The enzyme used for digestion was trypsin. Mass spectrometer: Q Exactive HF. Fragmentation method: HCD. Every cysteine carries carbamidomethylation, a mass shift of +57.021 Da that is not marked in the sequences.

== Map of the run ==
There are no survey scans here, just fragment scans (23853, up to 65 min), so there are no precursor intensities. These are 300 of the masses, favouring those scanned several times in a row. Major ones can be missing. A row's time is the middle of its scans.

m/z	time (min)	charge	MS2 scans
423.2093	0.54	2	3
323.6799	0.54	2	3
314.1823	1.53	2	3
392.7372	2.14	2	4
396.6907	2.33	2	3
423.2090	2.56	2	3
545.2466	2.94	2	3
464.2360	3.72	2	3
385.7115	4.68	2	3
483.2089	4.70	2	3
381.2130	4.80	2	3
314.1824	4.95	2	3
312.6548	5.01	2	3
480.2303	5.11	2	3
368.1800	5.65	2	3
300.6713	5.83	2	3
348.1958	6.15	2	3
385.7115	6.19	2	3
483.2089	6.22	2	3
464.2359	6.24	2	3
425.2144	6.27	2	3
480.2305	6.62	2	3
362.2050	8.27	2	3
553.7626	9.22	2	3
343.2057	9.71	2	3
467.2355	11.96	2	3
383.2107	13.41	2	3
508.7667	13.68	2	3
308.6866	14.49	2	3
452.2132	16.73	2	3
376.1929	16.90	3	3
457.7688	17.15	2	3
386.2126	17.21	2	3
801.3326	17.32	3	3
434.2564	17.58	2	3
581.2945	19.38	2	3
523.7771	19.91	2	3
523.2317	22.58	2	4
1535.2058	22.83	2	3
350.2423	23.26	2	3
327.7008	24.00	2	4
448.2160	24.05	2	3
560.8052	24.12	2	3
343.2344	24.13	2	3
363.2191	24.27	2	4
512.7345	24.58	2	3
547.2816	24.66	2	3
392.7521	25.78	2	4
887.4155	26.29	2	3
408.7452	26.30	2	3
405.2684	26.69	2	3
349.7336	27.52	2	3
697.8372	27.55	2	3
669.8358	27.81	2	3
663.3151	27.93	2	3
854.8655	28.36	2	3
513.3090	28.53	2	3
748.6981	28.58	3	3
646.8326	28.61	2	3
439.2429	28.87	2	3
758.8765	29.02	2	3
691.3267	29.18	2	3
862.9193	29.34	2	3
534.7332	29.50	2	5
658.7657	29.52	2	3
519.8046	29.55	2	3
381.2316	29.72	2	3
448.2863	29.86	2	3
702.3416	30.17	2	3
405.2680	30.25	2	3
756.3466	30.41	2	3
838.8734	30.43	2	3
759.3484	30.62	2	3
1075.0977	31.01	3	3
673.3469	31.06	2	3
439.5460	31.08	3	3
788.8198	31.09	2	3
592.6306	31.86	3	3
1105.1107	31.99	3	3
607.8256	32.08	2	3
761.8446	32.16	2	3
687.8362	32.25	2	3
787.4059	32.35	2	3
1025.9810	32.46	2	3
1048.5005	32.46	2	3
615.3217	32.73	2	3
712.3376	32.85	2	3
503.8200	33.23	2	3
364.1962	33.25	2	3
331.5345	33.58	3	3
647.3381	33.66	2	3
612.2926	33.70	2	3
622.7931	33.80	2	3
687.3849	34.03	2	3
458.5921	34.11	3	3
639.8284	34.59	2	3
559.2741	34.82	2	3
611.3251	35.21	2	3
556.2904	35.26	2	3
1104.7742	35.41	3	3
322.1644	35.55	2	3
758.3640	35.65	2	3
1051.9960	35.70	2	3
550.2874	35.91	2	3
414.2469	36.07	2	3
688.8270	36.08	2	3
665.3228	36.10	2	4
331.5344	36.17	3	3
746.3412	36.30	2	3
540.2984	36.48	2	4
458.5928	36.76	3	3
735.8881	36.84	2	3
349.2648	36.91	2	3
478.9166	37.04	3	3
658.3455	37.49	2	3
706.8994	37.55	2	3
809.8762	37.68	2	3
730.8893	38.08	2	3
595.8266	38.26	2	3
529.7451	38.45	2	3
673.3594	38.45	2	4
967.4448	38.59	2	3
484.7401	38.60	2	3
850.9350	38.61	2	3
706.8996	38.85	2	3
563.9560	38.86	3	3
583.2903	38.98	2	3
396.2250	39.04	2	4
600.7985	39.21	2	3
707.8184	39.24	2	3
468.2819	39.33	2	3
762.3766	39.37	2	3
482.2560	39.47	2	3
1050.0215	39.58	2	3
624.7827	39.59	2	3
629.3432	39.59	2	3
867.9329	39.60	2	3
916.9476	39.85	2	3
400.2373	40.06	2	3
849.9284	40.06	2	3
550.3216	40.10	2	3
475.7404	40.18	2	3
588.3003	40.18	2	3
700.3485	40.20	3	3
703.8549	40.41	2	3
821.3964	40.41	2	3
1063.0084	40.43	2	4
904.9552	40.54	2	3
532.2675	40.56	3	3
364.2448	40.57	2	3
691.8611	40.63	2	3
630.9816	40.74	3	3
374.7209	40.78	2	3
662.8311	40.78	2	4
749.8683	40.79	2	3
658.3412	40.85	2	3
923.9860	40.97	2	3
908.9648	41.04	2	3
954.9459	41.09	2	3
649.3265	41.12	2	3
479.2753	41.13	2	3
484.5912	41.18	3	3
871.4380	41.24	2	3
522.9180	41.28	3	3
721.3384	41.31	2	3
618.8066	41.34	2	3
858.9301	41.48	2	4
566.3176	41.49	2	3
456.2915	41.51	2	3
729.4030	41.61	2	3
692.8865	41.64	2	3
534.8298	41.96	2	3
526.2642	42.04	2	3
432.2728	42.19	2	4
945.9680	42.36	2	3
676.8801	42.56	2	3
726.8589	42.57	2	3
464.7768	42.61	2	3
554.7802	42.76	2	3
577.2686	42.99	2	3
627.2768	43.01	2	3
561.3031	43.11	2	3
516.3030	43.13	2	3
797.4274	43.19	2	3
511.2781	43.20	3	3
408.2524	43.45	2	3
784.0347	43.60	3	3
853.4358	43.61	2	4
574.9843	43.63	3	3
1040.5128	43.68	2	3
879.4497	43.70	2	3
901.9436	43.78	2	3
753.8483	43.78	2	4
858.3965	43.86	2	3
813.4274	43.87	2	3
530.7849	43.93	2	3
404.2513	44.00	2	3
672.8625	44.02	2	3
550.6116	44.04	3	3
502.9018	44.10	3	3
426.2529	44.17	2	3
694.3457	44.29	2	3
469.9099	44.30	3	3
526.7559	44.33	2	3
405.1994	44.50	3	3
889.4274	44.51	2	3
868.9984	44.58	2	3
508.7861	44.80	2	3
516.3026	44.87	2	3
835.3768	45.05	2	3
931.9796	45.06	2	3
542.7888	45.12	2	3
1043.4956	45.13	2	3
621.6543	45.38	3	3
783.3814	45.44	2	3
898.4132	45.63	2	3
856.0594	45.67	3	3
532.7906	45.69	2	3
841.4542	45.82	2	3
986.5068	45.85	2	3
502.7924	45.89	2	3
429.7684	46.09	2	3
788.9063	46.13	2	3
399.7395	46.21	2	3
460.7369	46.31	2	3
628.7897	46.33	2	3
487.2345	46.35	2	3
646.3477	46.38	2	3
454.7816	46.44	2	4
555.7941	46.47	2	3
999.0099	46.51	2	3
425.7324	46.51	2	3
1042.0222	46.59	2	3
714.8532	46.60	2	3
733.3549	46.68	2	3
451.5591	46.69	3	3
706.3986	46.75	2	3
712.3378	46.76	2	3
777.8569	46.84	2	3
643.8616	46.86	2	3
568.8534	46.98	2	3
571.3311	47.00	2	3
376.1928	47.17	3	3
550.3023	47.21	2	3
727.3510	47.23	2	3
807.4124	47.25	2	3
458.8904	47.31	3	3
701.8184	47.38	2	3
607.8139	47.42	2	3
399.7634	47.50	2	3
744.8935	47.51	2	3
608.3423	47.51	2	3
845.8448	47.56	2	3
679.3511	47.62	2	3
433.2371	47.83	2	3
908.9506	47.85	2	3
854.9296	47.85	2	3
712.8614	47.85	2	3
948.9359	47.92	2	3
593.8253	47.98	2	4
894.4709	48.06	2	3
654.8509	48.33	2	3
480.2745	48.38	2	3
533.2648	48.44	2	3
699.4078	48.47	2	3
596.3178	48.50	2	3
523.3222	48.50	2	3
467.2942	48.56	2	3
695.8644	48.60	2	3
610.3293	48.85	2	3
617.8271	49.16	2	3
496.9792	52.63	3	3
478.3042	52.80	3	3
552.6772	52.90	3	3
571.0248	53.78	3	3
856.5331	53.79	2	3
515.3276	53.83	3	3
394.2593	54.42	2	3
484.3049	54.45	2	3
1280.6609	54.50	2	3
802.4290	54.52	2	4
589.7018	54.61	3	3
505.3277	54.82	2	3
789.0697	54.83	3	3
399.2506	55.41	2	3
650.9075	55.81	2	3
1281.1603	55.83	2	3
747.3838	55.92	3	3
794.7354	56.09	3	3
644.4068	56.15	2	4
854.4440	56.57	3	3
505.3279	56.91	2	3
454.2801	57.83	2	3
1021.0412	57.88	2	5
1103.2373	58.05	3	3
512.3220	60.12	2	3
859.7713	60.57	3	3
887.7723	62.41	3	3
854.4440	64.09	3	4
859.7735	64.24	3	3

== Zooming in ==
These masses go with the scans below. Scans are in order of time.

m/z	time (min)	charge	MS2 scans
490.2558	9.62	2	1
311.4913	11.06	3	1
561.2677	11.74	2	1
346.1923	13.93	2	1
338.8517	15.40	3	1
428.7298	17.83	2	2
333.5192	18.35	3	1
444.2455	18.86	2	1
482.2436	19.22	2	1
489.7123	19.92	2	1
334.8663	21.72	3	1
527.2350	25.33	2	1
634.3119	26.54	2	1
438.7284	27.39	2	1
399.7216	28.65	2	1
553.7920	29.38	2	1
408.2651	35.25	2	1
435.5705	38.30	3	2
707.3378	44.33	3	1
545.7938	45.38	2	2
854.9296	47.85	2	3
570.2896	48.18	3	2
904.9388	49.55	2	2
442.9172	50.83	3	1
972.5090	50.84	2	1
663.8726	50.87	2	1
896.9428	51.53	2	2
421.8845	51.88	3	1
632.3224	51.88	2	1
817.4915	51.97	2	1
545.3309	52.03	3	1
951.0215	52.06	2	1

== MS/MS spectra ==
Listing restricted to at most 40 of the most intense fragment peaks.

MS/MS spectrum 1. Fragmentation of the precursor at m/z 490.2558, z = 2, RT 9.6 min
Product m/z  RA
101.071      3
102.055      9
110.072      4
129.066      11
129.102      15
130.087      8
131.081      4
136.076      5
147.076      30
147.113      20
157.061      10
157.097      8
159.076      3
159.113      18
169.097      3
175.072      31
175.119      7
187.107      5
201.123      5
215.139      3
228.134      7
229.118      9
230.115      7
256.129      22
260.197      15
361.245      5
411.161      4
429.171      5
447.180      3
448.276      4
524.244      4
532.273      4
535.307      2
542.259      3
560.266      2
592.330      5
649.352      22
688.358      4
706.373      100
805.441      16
First choice: SSVGGGSSTIK 0.99
Matched peaks: 147.113: y1, 260.197: y2, 361.245: y3, 448.276: y4, 535.307: y5, 592.330: y6, 649.352: y7, 706.373: y8, 805.441: y9, 175.072: b2, 129.102: y1-H2O, 130.087: y1-NH3, 688.358: y8-H2O, 157.061: b2-H2O, 256.129: b3-H2O, 147.076: a2, 157.097: int. VG, 159.113: int. SV-CO, 169.097: int. SV-H2O, 187.107: int. SV, 215.139: int. TI

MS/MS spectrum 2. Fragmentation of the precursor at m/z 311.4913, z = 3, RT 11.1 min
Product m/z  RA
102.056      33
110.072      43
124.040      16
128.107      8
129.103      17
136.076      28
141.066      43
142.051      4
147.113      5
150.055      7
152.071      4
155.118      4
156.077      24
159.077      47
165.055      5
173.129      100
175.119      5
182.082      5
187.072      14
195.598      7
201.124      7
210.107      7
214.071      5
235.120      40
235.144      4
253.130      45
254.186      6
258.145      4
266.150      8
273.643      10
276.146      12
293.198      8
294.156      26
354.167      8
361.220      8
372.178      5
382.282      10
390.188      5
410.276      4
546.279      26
First choice: GESIGVHPH 0.99
Matched peaks: 156.077: y1, 253.130: y2, 390.188: y3, 195.598: y3++, 546.279: y5, 273.643: y5++, 187.072: b2, 235.120: y2-H2O, 372.178: y3-H2O, 159.077: a2, 258.145: int. SIG, 294.156: int. GVH, 102.056: imm. E, 110.072: imm. H

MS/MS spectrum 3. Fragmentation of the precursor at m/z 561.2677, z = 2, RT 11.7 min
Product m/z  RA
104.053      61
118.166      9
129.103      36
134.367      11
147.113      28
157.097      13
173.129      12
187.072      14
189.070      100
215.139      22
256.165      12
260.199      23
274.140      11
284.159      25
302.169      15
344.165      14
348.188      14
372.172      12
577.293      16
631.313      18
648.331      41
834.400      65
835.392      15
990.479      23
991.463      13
First choice: MGVGEATQNSK 0.99
Matched peaks: 147.113: y1, 348.188: y3, 577.293: y5, 648.331: y6, 834.400: y8, 990.479: y10, 189.070: b2, 129.103: y1-H2O, 631.313: y6-NH3, 157.097: int. GV, 187.072: int. GE, 104.053: imm. M

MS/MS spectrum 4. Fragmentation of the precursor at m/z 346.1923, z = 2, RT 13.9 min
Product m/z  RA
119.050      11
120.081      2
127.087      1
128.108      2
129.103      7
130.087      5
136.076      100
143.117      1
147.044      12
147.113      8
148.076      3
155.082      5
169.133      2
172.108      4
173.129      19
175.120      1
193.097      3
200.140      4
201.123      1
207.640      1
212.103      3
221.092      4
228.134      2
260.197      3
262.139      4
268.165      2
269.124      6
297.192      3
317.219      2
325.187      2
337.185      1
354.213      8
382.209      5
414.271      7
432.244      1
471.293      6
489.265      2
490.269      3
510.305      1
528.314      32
First choice: YGGPGLK 0.99
Matched peaks: 147.113: y1, 260.197: y2, 317.219: y3, 414.271: y4, 207.640: y4++, 471.293: y5, 528.314: y6, 221.092: b2, 129.103: y1-H2O, 130.087: y1-NH3, 193.097: a2, 337.185: precursor-H2O++, 127.087: int. GP-CO, 155.082: int. GP, 212.103: int. GGP, 268.165: int. PGL, 269.124: int. GGPG, 325.187: int. GPGL, 136.076: imm. Y

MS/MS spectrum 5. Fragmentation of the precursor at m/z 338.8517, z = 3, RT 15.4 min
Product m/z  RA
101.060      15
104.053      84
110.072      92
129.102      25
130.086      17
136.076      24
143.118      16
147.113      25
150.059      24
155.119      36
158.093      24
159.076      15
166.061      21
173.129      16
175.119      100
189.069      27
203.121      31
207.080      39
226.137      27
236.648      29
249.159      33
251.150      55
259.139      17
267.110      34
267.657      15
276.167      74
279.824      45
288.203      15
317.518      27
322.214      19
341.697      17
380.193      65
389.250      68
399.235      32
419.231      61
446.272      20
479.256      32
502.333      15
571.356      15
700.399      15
First choice: IHEVM(ox)ITR 0.99
Matched peaks: 175.119: y1, 276.167: y2, 389.250: y3, 251.150: b2, 380.193: b3, 158.093: y1-NH3, 259.139: y2-NH3, 571.356: y5-CH4SO, 700.399: y6-CH4SO, 317.518: precursor-CH4SO+++, 267.110: int. HE, 104.053: imm. M, 110.072: imm. H

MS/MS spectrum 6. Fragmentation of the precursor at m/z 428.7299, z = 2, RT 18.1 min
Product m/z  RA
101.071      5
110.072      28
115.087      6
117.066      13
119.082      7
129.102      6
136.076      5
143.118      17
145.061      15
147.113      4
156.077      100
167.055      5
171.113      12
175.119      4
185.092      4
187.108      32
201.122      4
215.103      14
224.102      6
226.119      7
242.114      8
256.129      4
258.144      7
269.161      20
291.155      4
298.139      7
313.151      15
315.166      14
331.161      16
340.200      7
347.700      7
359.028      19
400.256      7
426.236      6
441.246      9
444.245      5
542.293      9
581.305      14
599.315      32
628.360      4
First choice: SGLGTTAIH 0.99
Matched peaks: 156.077: y1, 269.161: y2, 340.200: y3, 441.246: y4, 542.293: y5, 599.315: y6, 145.061: b2, 258.144: b3, 315.166: b4, 581.305: y6-H2O, 291.155: y6-H2O++, 347.700: y7-H2O++, 117.066: a2, 143.118: int. GL-CO, 171.113: int. GL, 331.161: int. GTTA, 110.072: imm. H

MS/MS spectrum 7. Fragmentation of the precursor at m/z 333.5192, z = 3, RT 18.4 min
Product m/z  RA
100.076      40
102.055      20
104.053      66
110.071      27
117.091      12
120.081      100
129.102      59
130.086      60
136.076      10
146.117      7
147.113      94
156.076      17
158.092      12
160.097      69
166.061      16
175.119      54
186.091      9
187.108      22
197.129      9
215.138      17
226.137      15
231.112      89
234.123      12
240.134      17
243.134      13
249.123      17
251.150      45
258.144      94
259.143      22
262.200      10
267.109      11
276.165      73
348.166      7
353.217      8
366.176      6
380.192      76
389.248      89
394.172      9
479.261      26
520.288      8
Against scan 5, this peptide measures about 16.00 Da lighter. The peaks in common include scan 5's b2, b3, y1, y2 and y3.
First choice: IHEVMITR 0.99
Matched peaks: 175.119: y1, 276.165: y2, 389.248: y3, 520.288: y4, 251.150: b2, 380.192: b3, 479.261: b4, 240.134: b4++, 158.092: y1-NH3, 259.143: y2-NH3, 348.166: int. HEV-H2O, 366.176: int. HEV, 102.055: imm. E, 104.053: imm. M, 110.071: imm. H

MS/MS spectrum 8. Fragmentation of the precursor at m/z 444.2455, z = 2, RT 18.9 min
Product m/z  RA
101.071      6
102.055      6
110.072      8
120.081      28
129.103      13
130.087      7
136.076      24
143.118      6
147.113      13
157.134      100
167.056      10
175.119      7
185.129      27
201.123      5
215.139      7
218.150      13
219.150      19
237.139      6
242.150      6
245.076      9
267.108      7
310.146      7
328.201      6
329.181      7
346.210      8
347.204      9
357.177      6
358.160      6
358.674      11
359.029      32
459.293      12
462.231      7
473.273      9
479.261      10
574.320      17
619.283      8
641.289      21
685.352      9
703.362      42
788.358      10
First choice: ALEDLQAK 0.99
Matched peaks: 147.113: y1, 218.150: y2, 346.210: y3, 459.293: y4, 574.320: y5, 703.362: y6, 185.129: b2, 129.103: y1-H2O, 130.087: y1-NH3, 201.123: y2-NH3, 328.201: y3-H2O, 329.181: y3-NH3, 685.352: y6-H2O, 157.134: a2, 242.150: int. LQ, 245.076: int. ED, 357.177: int. DLQ, 358.160: int. LED, 101.071: imm. Q, 102.055: imm. E

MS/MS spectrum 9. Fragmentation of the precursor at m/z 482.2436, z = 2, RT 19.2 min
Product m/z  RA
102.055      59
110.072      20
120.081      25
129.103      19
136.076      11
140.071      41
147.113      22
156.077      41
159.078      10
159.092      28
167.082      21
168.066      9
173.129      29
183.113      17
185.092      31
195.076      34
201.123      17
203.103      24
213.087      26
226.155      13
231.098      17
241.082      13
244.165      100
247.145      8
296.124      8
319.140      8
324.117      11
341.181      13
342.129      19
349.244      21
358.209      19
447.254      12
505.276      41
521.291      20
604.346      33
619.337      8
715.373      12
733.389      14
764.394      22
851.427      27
First choice: ETEVFNPK 0.99
Matched peaks: 147.113: y1, 244.165: y2, 358.209: y3, 505.276: y4, 604.346: y5, 733.389: y6, 231.098: b2, 129.103: y1-H2O, 226.155: y2-H2O, 341.181: y3-NH3, 715.373: y6-H2O, 213.087: b2-H2O, 342.129: b3-H2O, 102.055: a1, 203.103: a2, 247.145: int. VF, 120.081: imm. F

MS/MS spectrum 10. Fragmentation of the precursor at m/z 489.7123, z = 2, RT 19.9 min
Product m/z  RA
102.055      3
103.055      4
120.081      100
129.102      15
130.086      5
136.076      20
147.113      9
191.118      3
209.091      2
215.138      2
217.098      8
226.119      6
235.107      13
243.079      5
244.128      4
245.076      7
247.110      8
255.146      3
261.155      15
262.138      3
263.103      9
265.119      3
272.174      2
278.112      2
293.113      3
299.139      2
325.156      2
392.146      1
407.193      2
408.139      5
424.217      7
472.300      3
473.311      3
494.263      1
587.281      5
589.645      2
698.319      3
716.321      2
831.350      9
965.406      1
First choice: FDEYYNK 0.99
Matched peaks: 147.113: y1, 261.155: y2, 424.217: y3, 587.281: y4, 716.321: y5, 831.350: y6, 263.103: b2, 392.146: b3, 129.102: y1-H2O, 130.086: y1-NH3, 244.128: y2-NH3, 407.193: y3-NH3, 698.319: y5-H2O, 235.107: a2, 245.076: int. DE, 265.119: int. EY-CO, 278.112: int. YN, 293.113: int. EY, 408.139: int. DEY, 102.055: imm. E, 120.081: imm. F, 136.076: imm. Y

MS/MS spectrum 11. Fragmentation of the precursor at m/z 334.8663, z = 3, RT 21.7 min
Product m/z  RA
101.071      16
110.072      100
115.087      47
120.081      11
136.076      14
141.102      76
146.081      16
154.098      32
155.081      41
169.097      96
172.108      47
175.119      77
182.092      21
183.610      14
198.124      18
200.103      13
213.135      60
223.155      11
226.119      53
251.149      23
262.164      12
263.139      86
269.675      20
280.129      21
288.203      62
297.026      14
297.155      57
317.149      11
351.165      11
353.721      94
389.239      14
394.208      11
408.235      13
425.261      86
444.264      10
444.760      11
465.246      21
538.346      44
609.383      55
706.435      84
First choice: PQAPALHLR 0.99
Matched peaks: 175.119: y1, 288.203: y2, 425.261: y3, 213.135: y3++, 538.346: y4, 269.675: y4++, 609.383: y5, 706.435: y6, 353.721: y6++, 389.239: y7++, 226.119: b2, 297.155: b3, 394.208: b4, 465.246: b5, 408.235: y3-NH3, 444.760: y8-NH3++, 280.129: b3-NH3, 198.124: a2, 141.102: int. AP-CO, 169.097: int. AP, 172.108: int. QA-CO, 200.103: int. QA, 223.155: int. LH-CO, 251.149: int. LH, 101.071: imm. Q, 110.072: imm. H

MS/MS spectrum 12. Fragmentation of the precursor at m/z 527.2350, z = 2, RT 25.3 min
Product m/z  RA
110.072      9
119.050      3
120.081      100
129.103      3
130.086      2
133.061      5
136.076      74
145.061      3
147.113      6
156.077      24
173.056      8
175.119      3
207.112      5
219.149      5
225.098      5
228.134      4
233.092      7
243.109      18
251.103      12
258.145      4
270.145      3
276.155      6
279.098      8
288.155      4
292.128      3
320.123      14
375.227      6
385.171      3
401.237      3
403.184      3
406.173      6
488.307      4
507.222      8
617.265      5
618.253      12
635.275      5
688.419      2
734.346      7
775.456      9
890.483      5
First choice: DGFVQTYSH 0.99
Matched peaks: 156.077: y1, 243.109: y2, 406.173: y3, 507.222: y4, 635.275: y5, 734.346: y6, 173.056: b2, 320.123: b3, 225.098: y2-H2O, 617.265: y5-H2O, 618.253: y5-NH3, 145.061: a2, 292.128: a3, 228.134: int. VQ, 233.092: int. YS-H2O, 251.103: int. YS, 110.072: imm. H, 120.081: imm. F, 136.076: imm. Y

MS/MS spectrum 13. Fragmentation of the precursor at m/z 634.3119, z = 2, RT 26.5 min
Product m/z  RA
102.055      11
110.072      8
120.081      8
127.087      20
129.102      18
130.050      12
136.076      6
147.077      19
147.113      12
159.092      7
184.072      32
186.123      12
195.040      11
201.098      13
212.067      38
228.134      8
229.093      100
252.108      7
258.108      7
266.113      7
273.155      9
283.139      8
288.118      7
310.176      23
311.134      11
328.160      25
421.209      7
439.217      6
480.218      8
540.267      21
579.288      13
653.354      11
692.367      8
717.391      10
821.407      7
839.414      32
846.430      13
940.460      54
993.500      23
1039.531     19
First choice: NNVTGEITEYK 0.99
Matched peaks: 147.113: y1, 310.176: y2, 439.217: y3, 540.267: y4, 653.354: y5, 839.414: y7, 940.460: y8, 1039.531: y9, 229.093: b2, 328.160: b3, 129.102: y1-H2O, 421.209: y3-H2O, 821.407: y7-H2O, 212.067: b2-NH3, 311.134: b3-NH3, 201.098: a2, 288.118: int. TGE, 102.055: imm. E, 136.076: imm. Y

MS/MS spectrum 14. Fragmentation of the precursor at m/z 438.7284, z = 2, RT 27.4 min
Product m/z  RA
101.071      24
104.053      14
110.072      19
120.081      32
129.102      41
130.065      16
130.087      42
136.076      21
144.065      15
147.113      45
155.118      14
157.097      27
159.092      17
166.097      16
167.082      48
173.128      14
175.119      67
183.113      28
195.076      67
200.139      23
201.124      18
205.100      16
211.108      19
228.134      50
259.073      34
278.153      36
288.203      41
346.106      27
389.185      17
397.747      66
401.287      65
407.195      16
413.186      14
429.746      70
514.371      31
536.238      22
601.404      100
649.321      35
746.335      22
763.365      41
First choice: LNIEEMK 0.99
Matched peaks: 147.113: y1, 278.153: y2, 407.195: y3, 536.238: y4, 649.321: y5, 763.365: y6, 228.134: b2, 129.102: y1-H2O, 130.087: y1-NH3, 389.185: y3-H2O, 746.335: y6-NH3, 211.108: b2-NH3, 200.139: a2, 104.053: imm. M

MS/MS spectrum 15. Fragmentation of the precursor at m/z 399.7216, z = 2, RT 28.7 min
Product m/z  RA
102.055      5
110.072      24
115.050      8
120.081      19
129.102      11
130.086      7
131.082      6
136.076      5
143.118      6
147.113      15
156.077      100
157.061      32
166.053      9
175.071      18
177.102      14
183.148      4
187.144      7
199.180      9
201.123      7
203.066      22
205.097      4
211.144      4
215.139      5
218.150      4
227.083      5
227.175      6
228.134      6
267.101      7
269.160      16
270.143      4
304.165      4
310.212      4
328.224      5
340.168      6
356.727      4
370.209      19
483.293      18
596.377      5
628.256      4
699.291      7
First choice: SDIITLH 0.95
Matched peaks: 156.077: y1, 269.160: y2, 370.209: y3, 483.293: y4, 596.377: y5, 203.066: b2, 175.071: a2, 187.144: int. IT-CO, 199.180: int. II-CO, 215.139: int. IT, 227.175: int. II, 310.212: int. IIT-H2O, 328.224: int. IIT, 110.072: imm. H

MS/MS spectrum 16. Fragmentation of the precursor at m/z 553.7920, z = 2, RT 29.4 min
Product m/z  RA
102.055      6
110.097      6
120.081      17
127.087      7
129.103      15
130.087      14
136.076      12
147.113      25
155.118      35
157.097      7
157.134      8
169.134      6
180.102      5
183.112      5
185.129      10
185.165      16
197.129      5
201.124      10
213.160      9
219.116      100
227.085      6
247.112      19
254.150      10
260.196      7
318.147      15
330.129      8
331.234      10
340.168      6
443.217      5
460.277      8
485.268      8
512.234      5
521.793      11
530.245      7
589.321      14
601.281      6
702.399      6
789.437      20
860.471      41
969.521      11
First choice: M(ox)VASIEEAIK 0.99
Matched peaks: 147.113: y1, 260.196: y2, 331.234: y3, 460.277: y4, 589.321: y5, 702.399: y6, 789.437: y7, 860.471: y8, 247.112: b2, 318.147: b3, 129.103: y1-H2O, 130.087: y1-NH3, 183.112: b2-CH4SO, 254.150: b3-CH4SO, 219.116: a2, 521.793: precursor-CH4SO++, 157.134: int. AI-CO, 185.129: int. AI, 201.124: int. SI, 330.129: int. EEA, 102.055: imm. E

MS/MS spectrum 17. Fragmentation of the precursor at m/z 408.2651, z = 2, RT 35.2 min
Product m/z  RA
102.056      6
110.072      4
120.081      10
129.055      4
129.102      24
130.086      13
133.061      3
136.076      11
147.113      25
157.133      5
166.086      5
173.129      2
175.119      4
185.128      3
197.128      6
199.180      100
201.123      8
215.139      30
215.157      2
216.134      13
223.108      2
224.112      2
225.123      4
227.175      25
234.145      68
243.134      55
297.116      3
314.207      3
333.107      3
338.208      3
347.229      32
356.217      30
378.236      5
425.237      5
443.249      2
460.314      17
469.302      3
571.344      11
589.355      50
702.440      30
First choice: LLELISK 0.98
Matched peaks: 147.113: y1, 234.145: y2, 347.229: y3, 460.314: y4, 589.355: y5, 702.440: y6, 227.175: b2, 356.217: b3, 469.302: b4, 129.102: y1-H2O, 130.086: y1-NH3, 216.134: y2-H2O, 571.344: y5-H2O, 338.208: b3-H2O, 199.180: a2, 173.129: int. IS-CO, 201.123: int. IS, 215.139: int. LE-CO, 225.123: int. LE-H2O, 243.134: int. LE, 314.207: int. LIS, 443.249: int. ELIS, 102.056: imm. E

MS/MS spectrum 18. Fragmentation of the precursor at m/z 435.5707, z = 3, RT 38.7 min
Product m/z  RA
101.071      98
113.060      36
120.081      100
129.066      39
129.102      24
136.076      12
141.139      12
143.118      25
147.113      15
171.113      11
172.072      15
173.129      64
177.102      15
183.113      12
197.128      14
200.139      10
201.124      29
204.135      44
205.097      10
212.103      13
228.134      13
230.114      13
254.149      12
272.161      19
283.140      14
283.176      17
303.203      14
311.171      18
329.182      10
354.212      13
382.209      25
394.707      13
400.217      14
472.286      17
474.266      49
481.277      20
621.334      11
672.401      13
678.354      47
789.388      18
First choice: GATVAVQGFGNVGK 0.99
Matched peaks: 147.113: y1, 204.135: y2, 303.203: y3, 474.266: y5, 621.334: y6, 311.171: y6++, 678.354: y7, 129.066: b2, 230.114: b3, 329.182: b4, 400.217: b5, 129.102: y1-H2O, 789.388: y8-NH3, 212.103: b3-H2O, 382.209: b5-H2O, 481.277: b6-H2O, 101.071: a2, 143.118: int. VA-CO, 171.113: int. VA, 172.072: int. GN, 173.129: int. TV-CO, 177.102: int. GF-CO, 183.113: int. TV-H2O, 200.139: int. VQ-CO, 201.124: int. TV, 205.097: int. GF, 228.134: int. VQ, 254.149: int. ATV-H2O, 272.161: int. ATV, 120.081: imm. F

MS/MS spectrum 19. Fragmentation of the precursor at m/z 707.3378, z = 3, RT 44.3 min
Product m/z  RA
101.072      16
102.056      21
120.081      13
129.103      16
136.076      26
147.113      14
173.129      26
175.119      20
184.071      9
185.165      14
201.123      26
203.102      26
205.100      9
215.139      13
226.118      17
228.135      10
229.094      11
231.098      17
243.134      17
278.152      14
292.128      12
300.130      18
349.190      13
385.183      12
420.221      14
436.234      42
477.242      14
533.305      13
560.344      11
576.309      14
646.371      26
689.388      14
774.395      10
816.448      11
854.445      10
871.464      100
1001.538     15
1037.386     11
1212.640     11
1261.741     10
First choice: unknown

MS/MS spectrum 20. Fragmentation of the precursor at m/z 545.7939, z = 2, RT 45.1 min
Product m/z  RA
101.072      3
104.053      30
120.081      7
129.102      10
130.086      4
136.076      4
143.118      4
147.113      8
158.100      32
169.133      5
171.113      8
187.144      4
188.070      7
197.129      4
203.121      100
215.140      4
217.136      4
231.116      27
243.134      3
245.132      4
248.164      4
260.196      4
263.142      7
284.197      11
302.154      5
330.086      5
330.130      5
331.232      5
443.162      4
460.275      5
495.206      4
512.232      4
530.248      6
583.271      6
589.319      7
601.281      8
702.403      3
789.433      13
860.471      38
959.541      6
Compared with scan 16, this peptide measures about 16.00 Da lighter. Recurring here: that scan's y1, y2, y3, y4, y5, y6, y7 and y8. Moved by the same mass: that scan's b2 to 231.116, b3 to 302.154.
First choice: MVASIEEAIK 0.99
Matched peaks: 147.113: y1, 260.196: y2, 331.232: y3, 460.275: y4, 589.319: y5, 702.403: y6, 789.433: y7, 860.471: y8, 959.541: y9, 231.116: b2, 302.154: b3, 129.102: y1-H2O, 130.086: y1-NH3, 203.121: a2, 143.118: int. VA-CO, 171.113: int. VA, 215.140: int. IE-CO, 243.134: int. IE, 330.130: int. EEA, 104.053: imm. M

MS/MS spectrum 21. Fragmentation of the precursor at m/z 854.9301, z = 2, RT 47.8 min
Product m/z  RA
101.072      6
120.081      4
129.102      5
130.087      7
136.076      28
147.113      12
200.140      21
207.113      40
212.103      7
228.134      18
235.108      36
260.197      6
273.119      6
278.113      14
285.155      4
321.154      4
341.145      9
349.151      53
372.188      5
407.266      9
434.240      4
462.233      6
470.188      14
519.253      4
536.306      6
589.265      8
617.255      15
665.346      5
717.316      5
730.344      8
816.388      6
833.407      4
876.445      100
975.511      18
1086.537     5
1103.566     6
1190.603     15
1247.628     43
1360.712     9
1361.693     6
First choice: AYNLGSQVPNEEFIK 0.99
Matched peaks: 147.113: y1, 260.197: y2, 407.266: y3, 536.306: y4, 665.346: y5, 876.445: y7, 975.511: y8, 1103.566: y9, 1190.603: y10, 1247.628: y11, 1360.712: y12, 235.108: b2, 349.151: b3, 462.233: b4, 519.253: b5, 833.407: b8, 129.102: y1-H2O, 130.087: y1-NH3, 1086.537: y9-NH3, 589.265: b6-NH3, 717.316: b7-NH3, 816.388: b8-NH3, 207.113: a2, 321.154: a3, 434.240: a4, 200.140: int. NL-CO, 212.103: int. PN, 228.134: int. NL, 273.119: int. GSQ, 278.113: int. YN, 285.155: int. NLG, 341.145: int. PNE, 372.188: int. NLGS, 470.188: int. PNEE, 617.255: int. PNEEF, 730.344: int. PNEEFI, 101.072: imm. Q, 120.081: imm. F, 136.076: imm. Y

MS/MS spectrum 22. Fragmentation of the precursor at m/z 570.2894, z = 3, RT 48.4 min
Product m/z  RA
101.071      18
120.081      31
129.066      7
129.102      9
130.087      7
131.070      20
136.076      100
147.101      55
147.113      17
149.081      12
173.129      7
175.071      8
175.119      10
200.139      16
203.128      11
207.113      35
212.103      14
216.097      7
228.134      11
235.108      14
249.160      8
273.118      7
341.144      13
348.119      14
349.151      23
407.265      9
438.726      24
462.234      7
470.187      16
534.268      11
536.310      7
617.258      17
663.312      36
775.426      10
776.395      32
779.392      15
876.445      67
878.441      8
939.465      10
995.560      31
The same neutral mass as scan 21, at another charge. Recurring here: that scan's b2, b3, b4, y1, y3, y4 and y7.
First choice: AYNLGSQVPNEEFIK 0.99
Matched peaks: 147.113: y1, 407.265: y3, 536.310: y4, 779.392: y6, 876.445: y7, 438.726: y7++, 235.108: b2, 349.151: b3, 462.234: b4, 129.102: y1-H2O, 130.087: y1-NH3, 207.113: a2, 200.139: int. NL-CO, 212.103: int. PN, 216.097: int. SQ, 228.134: int. NL, 273.118: int. GSQ, 341.144: int. PNE, 470.187: int. PNEE, 617.258: int. PNEEF, 101.071: imm. Q, 120.081: imm. F, 136.076: imm. Y
Likely also present: DSYLEMVER [z=2] - 175.119: y1, 534.268: y4, 663.312: y5, 776.395: y6, 939.465: y7

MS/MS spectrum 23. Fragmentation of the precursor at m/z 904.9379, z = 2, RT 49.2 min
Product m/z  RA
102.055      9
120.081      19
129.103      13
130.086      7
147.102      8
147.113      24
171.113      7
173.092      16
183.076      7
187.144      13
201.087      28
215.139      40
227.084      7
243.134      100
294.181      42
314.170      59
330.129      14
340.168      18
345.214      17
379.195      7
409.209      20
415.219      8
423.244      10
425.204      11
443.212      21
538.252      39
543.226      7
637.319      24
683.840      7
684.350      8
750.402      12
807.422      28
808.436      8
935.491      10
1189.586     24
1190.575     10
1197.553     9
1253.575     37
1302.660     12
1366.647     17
First choice: LEAELGNM(ox)QGLVEDFK 0.99
Matched peaks: 147.113: y1, 294.181: y2, 409.209: y3, 538.252: y4, 637.319: y5, 750.402: y6, 807.422: y7, 935.491: y8, 1253.575: y11, 1366.647: y12, 683.840: y12++, 243.134: b2, 314.170: b3, 443.212: b4, 129.103: y1-H2O, 130.086: y1-NH3, 1189.586: y11-CH4SO, 1302.660: y12-CH4SO, 425.204: b4-H2O, 215.139: a2, 415.219: a4, 171.113: int. LG, 173.092: int. EA-CO, 183.076: int. EA-H2O, 201.087: int. EA, 330.129: int. EAE, 102.055: imm. E, 120.081: imm. F

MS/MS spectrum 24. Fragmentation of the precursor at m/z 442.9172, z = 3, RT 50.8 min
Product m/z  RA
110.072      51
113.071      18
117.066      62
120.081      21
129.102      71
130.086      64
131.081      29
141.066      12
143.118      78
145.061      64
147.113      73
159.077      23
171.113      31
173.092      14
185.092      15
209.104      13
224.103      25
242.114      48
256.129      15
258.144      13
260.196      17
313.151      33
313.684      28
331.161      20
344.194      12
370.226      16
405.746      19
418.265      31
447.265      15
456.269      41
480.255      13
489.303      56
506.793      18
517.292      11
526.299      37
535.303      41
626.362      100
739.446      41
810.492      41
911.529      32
Relative to scan 6, this peptide measures about 470.28 Da heavier. Recurring here: scan 6's b2 and b3. Shifted by that mass: scan 6's y1 to 626.362 (y6 here), y2 to 739.446 (y7 here), y4 to 911.529 (y9 here).
First choice: SGLGTTAIHAGTLK 0.99
Matched peaks: 147.113: y1, 260.196: y2, 418.265: y4, 489.303: y5, 626.362: y6, 313.684: y6++, 739.446: y7, 370.226: y7++, 405.746: y8++, 911.529: y9, 456.269: y9++, 506.793: y10++, 535.303: y11++, 145.061: b2, 258.144: b3, 129.102: y1-H2O, 130.086: y1-NH3, 447.265: y9-H2O++, 526.299: y11-H2O++, 117.066: a2, 131.081: int. GT-CO, 141.066: int. GT-H2O, 143.118: int. GL-CO, 159.077: int. GT, 171.113: int. GL, 173.092: int. TA, 209.104: int. HA, 331.161: int. GTTA, 110.072: imm. H

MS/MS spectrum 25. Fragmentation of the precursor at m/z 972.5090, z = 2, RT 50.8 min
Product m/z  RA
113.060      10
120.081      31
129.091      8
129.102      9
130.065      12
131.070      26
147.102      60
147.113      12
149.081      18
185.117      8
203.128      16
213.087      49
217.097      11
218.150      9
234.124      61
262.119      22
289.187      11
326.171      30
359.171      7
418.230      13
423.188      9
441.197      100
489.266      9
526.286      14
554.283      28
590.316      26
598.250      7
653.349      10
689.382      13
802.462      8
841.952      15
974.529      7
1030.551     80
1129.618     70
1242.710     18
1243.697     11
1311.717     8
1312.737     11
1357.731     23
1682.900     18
First choice: NFPDLDIVGGNIVTAEAAK 0.99
Matched peaks: 147.113: y1, 218.150: y2, 289.187: y3, 418.230: y4, 489.266: y5, 590.316: y6, 689.382: y7, 802.462: y8, 1030.551: y11, 1129.618: y12, 1242.710: y13, 1357.731: y14, 1682.900: y17, 841.952: y17++, 262.119: b2, 359.171: b3, 129.102: y1-H2O, 234.124: a2, 213.087: int. PD, 326.171: int. PDL, 441.197: int. PDLD, 554.283: int. PDLDI, 653.349: int. PDLDIV, 120.081: imm. F

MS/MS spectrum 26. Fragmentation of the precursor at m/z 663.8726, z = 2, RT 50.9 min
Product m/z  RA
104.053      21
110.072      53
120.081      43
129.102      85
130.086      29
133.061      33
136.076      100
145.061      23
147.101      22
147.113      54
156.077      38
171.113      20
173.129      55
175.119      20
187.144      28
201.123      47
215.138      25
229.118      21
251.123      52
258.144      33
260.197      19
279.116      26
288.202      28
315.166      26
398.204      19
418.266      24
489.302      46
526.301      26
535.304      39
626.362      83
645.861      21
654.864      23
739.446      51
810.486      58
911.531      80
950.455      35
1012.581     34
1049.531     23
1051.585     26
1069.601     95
Same neutral mass as scan 24, in a different charge state and at about the same time. Recurring here: that scan's y1, y2, y4, y5, y6, y7, y9 and y11++.
First choice: SGLGTTAIHAGTLK 0.99
Matched peaks: 147.113: y1, 260.197: y2, 418.266: y4, 489.302: y5, 626.362: y6, 739.446: y7, 810.486: y8, 911.531: y9, 1012.581: y10, 1069.601: y11, 535.304: y11++, 145.061: b2, 258.144: b3, 315.166: b4, 129.102: y1-H2O, 130.086: y1-NH3, 1051.585: y11-H2O, 526.301: y11-H2O++, 398.204: b5-H2O, 1049.531: b12-H2O, 654.864: precursor-H2O++, 171.113: int. GL, 187.144: int. TL-CO, 215.138: int. TL, 110.072: imm. H

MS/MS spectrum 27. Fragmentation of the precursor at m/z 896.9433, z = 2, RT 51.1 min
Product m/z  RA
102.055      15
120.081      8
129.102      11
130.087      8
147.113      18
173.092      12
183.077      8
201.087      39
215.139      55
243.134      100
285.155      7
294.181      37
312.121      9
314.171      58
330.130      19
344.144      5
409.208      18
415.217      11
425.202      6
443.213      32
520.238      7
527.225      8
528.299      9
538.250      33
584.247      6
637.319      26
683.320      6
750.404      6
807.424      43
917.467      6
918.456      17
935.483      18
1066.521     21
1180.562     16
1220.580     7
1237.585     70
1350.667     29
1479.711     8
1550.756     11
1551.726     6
Against scan 23, this peptide measures about 15.99 Da lighter. Shared peaks include that scan's y1, y2, y3, y4, y5, y6, y7 and y8. Shifted by that mass: scan 23's y11 to 1237.585, y12 to 1350.667.
First choice: LEAELGNMQGLVEDFK 0.99
Matched peaks: 147.113: y1, 294.181: y2, 409.208: y3, 538.250: y4, 637.319: y5, 750.404: y6, 807.424: y7, 935.483: y8, 1066.521: y9, 1180.562: y10, 1237.585: y11, 1350.667: y12, 1479.711: y13, 1550.756: y14, 243.134: b2, 314.171: b3, 443.213: b4, 129.102: y1-H2O, 130.087: y1-NH3, 520.238: y4-H2O, 917.467: y8-H2O, 918.456: y8-NH3, 425.202: b4-H2O, 215.139: a2, 415.217: a4, 173.092: int. EA-CO, 183.077: int. EA-H2O, 201.087: int. EA, 285.155: int. LGN, 312.121: int. EAE-H2O, 330.130: int. EAE, 344.144: int. VED, 102.055: imm. E, 120.081: imm. F

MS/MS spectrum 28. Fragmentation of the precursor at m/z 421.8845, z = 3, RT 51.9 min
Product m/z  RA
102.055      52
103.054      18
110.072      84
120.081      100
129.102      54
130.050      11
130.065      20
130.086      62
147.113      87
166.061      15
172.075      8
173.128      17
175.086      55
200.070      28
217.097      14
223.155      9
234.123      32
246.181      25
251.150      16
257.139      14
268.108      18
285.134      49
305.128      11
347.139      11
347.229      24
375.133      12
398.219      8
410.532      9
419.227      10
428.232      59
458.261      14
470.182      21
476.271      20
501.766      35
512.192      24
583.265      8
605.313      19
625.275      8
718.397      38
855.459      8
First choice: NFFHLEETVK 0.99
Matched peaks: 147.113: y1, 246.181: y2, 347.229: y3, 476.271: y4, 605.313: y5, 718.397: y6, 855.459: y7, 428.232: y7++, 501.766: y8++, 129.102: y1-H2O, 130.086: y1-NH3, 458.261: y4-H2O, 419.227: y7-H2O++, 234.123: a2, 223.155: int. HL-CO, 251.150: int. HL, 257.139: int. FH-CO, 285.134: int. FH, 398.219: int. FHL, 102.055: imm. E, 110.072: imm. H, 120.081: imm. F

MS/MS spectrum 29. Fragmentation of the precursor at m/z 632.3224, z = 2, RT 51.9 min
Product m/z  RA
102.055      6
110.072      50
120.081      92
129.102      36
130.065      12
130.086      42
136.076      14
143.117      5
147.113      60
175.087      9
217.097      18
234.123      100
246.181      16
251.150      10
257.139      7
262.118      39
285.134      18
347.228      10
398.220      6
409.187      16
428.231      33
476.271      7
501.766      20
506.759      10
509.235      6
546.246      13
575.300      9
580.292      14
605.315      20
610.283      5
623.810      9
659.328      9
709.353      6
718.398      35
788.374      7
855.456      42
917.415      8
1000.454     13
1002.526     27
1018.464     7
The same neutral mass as scan 28, in a different charge state and at about the same time. The peaks in common include that scan's y2, y3, y4, y5, y6, y7, y7++ and y8++.
First choice: NFFHLEETVK 0.99
Matched peaks: 147.113: y1, 246.181: y2, 347.228: y3, 476.271: y4, 605.315: y5, 718.398: y6, 855.456: y7, 428.231: y7++, 1002.526: y8, 501.766: y8++, 575.300: y9++, 262.118: b2, 409.187: b3, 546.246: b4, 659.328: b5, 788.374: b6, 917.415: b7, 1018.464: b8, 129.102: y1-H2O, 130.086: y1-NH3, 1000.454: b8-H2O, 234.123: a2, 623.810: precursor-NH3++, 251.150: int. HL, 257.139: int. FH-CO, 285.134: int. FH, 398.220: int. FHL, 509.235: int. HLEE, 102.055: imm. E, 110.072: imm. H, 120.081: imm. F

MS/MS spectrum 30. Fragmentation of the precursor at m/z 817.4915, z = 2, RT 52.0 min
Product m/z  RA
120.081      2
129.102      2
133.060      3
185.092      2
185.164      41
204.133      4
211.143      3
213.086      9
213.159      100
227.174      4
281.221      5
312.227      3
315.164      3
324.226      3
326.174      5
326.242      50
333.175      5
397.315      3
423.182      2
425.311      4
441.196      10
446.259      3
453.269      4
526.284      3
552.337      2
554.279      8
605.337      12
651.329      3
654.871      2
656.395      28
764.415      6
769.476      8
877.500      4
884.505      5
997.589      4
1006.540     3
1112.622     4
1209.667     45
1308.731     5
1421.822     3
First choice: VIIVPDIDLPLIEGK 0.99
Matched peaks: 204.133: y2, 333.175: y3, 446.259: y4, 656.395: y6, 769.476: y7, 884.505: y8, 997.589: y9, 1112.622: y10, 1209.667: y11, 605.337: y11++, 1308.731: y12, 654.871: y12++, 1421.822: y13, 213.159: b2, 326.242: b3, 425.311: b4, 129.102: y1-H2O, 315.164: y3-H2O, 185.164: a2, 397.315: a4, 185.092: int. PD-CO, 211.143: int. LP, 213.086: int. PD, 227.174: int. II, 324.226: int. LPL, 441.196: int. PDID, 453.269: int. PLIE, 554.279: int. PDIDL, 651.329: int. PDIDLP

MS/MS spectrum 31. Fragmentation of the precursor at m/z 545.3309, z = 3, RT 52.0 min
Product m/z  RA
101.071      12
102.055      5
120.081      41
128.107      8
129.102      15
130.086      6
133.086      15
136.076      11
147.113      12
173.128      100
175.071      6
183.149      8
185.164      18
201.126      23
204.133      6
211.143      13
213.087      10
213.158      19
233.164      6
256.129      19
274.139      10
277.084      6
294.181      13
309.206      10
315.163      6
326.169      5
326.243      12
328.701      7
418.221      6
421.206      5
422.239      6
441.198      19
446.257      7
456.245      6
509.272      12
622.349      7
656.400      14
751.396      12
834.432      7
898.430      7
The same neutral mass as scan 30, in a different charge state and at about the same time. Shared peaks include that scan's b2, b3, y2, y4 and y6.
First choice: VIIVPDIDLPLIEGK 0.90
Matched peaks: 147.113: y1, 204.133: y2, 446.257: y4, 656.400: y6, 328.701: y6++, 213.158: b2, 326.243: b3, 129.102: y1-H2O, 130.086: y1-NH3, 315.163: y3-H2O, 185.164: a2, 326.169: int. PDI, 441.198: int. PDID, 102.055: imm. E

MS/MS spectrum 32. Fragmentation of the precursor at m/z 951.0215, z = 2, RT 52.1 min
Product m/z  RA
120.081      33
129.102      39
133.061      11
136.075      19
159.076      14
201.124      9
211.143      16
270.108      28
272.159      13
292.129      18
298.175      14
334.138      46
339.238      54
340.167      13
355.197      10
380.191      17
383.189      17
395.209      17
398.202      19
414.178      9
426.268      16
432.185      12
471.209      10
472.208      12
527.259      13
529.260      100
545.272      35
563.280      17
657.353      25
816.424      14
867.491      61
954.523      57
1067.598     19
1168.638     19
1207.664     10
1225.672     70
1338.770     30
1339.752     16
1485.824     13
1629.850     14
First choice: SAIGSFLGTLSPLKPGDLGA 0.99
Matched peaks: 529.260: y6, 657.353: y7, 867.491: y9, 954.523: y10, 1067.598: y11, 1225.672: y13, 1338.770: y14, 1485.824: y15, 159.076: b2, 272.159: b3, 563.280: b6, 1207.664: y13-H2O, 398.202: b5-H2O, 545.272: b6-H2O, 816.424: b9-H2O, 201.124: int. LS, 211.143: int. PL, 270.108: int. PGD, 292.129: int. GSF, 298.175: int. LSP, 339.238: int. PLK, 383.189: int. PGDL, 426.268: int. SPLK, 120.081: imm. F

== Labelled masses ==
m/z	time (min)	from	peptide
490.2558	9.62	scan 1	SSVGGGSSTIK
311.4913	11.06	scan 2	GESIGVHPH
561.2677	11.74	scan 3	MGVGEATQNSK
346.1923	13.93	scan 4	YGGPGLK
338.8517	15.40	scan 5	IHEVM(ox)ITR
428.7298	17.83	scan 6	SGLGTTAIH
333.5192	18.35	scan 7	IHEVMITR
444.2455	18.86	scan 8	ALEDLQAK
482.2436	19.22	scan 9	ETEVFNPK
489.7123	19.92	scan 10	FDEYYNK
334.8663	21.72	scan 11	PQAPALHLR
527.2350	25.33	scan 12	DGFVQTYSH
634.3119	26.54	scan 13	NNVTGEITEYK
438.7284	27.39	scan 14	LNIEEMK
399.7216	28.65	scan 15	SDIITLH
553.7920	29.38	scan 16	M(ox)VASIEEAIK
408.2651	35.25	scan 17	LLELISK
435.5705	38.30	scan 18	GATVAVQGFGNVGK
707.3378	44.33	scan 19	unassigned
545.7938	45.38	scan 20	MVASIEEAIK
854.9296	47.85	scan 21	AYNLGSQVPNEEFIK
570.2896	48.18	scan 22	AYNLGSQVPNEEFIK
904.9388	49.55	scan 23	LEAELGNM(ox)QGLVEDFK
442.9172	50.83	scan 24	SGLGTTAIHAGTLK
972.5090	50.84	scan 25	NFPDLDIVGGNIVTAEAAK
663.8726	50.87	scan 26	SGLGTTAIHAGTLK
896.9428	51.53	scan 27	LEAELGNMQGLVEDFK
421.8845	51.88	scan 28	NFFHLEETVK
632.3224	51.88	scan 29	NFFHLEETVK
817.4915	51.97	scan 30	VIIVPDIDLPLIEGK
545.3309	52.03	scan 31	VIIVPDIDLPLIEGK
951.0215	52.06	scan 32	SAIGSFLGTLSPLKPGDLGA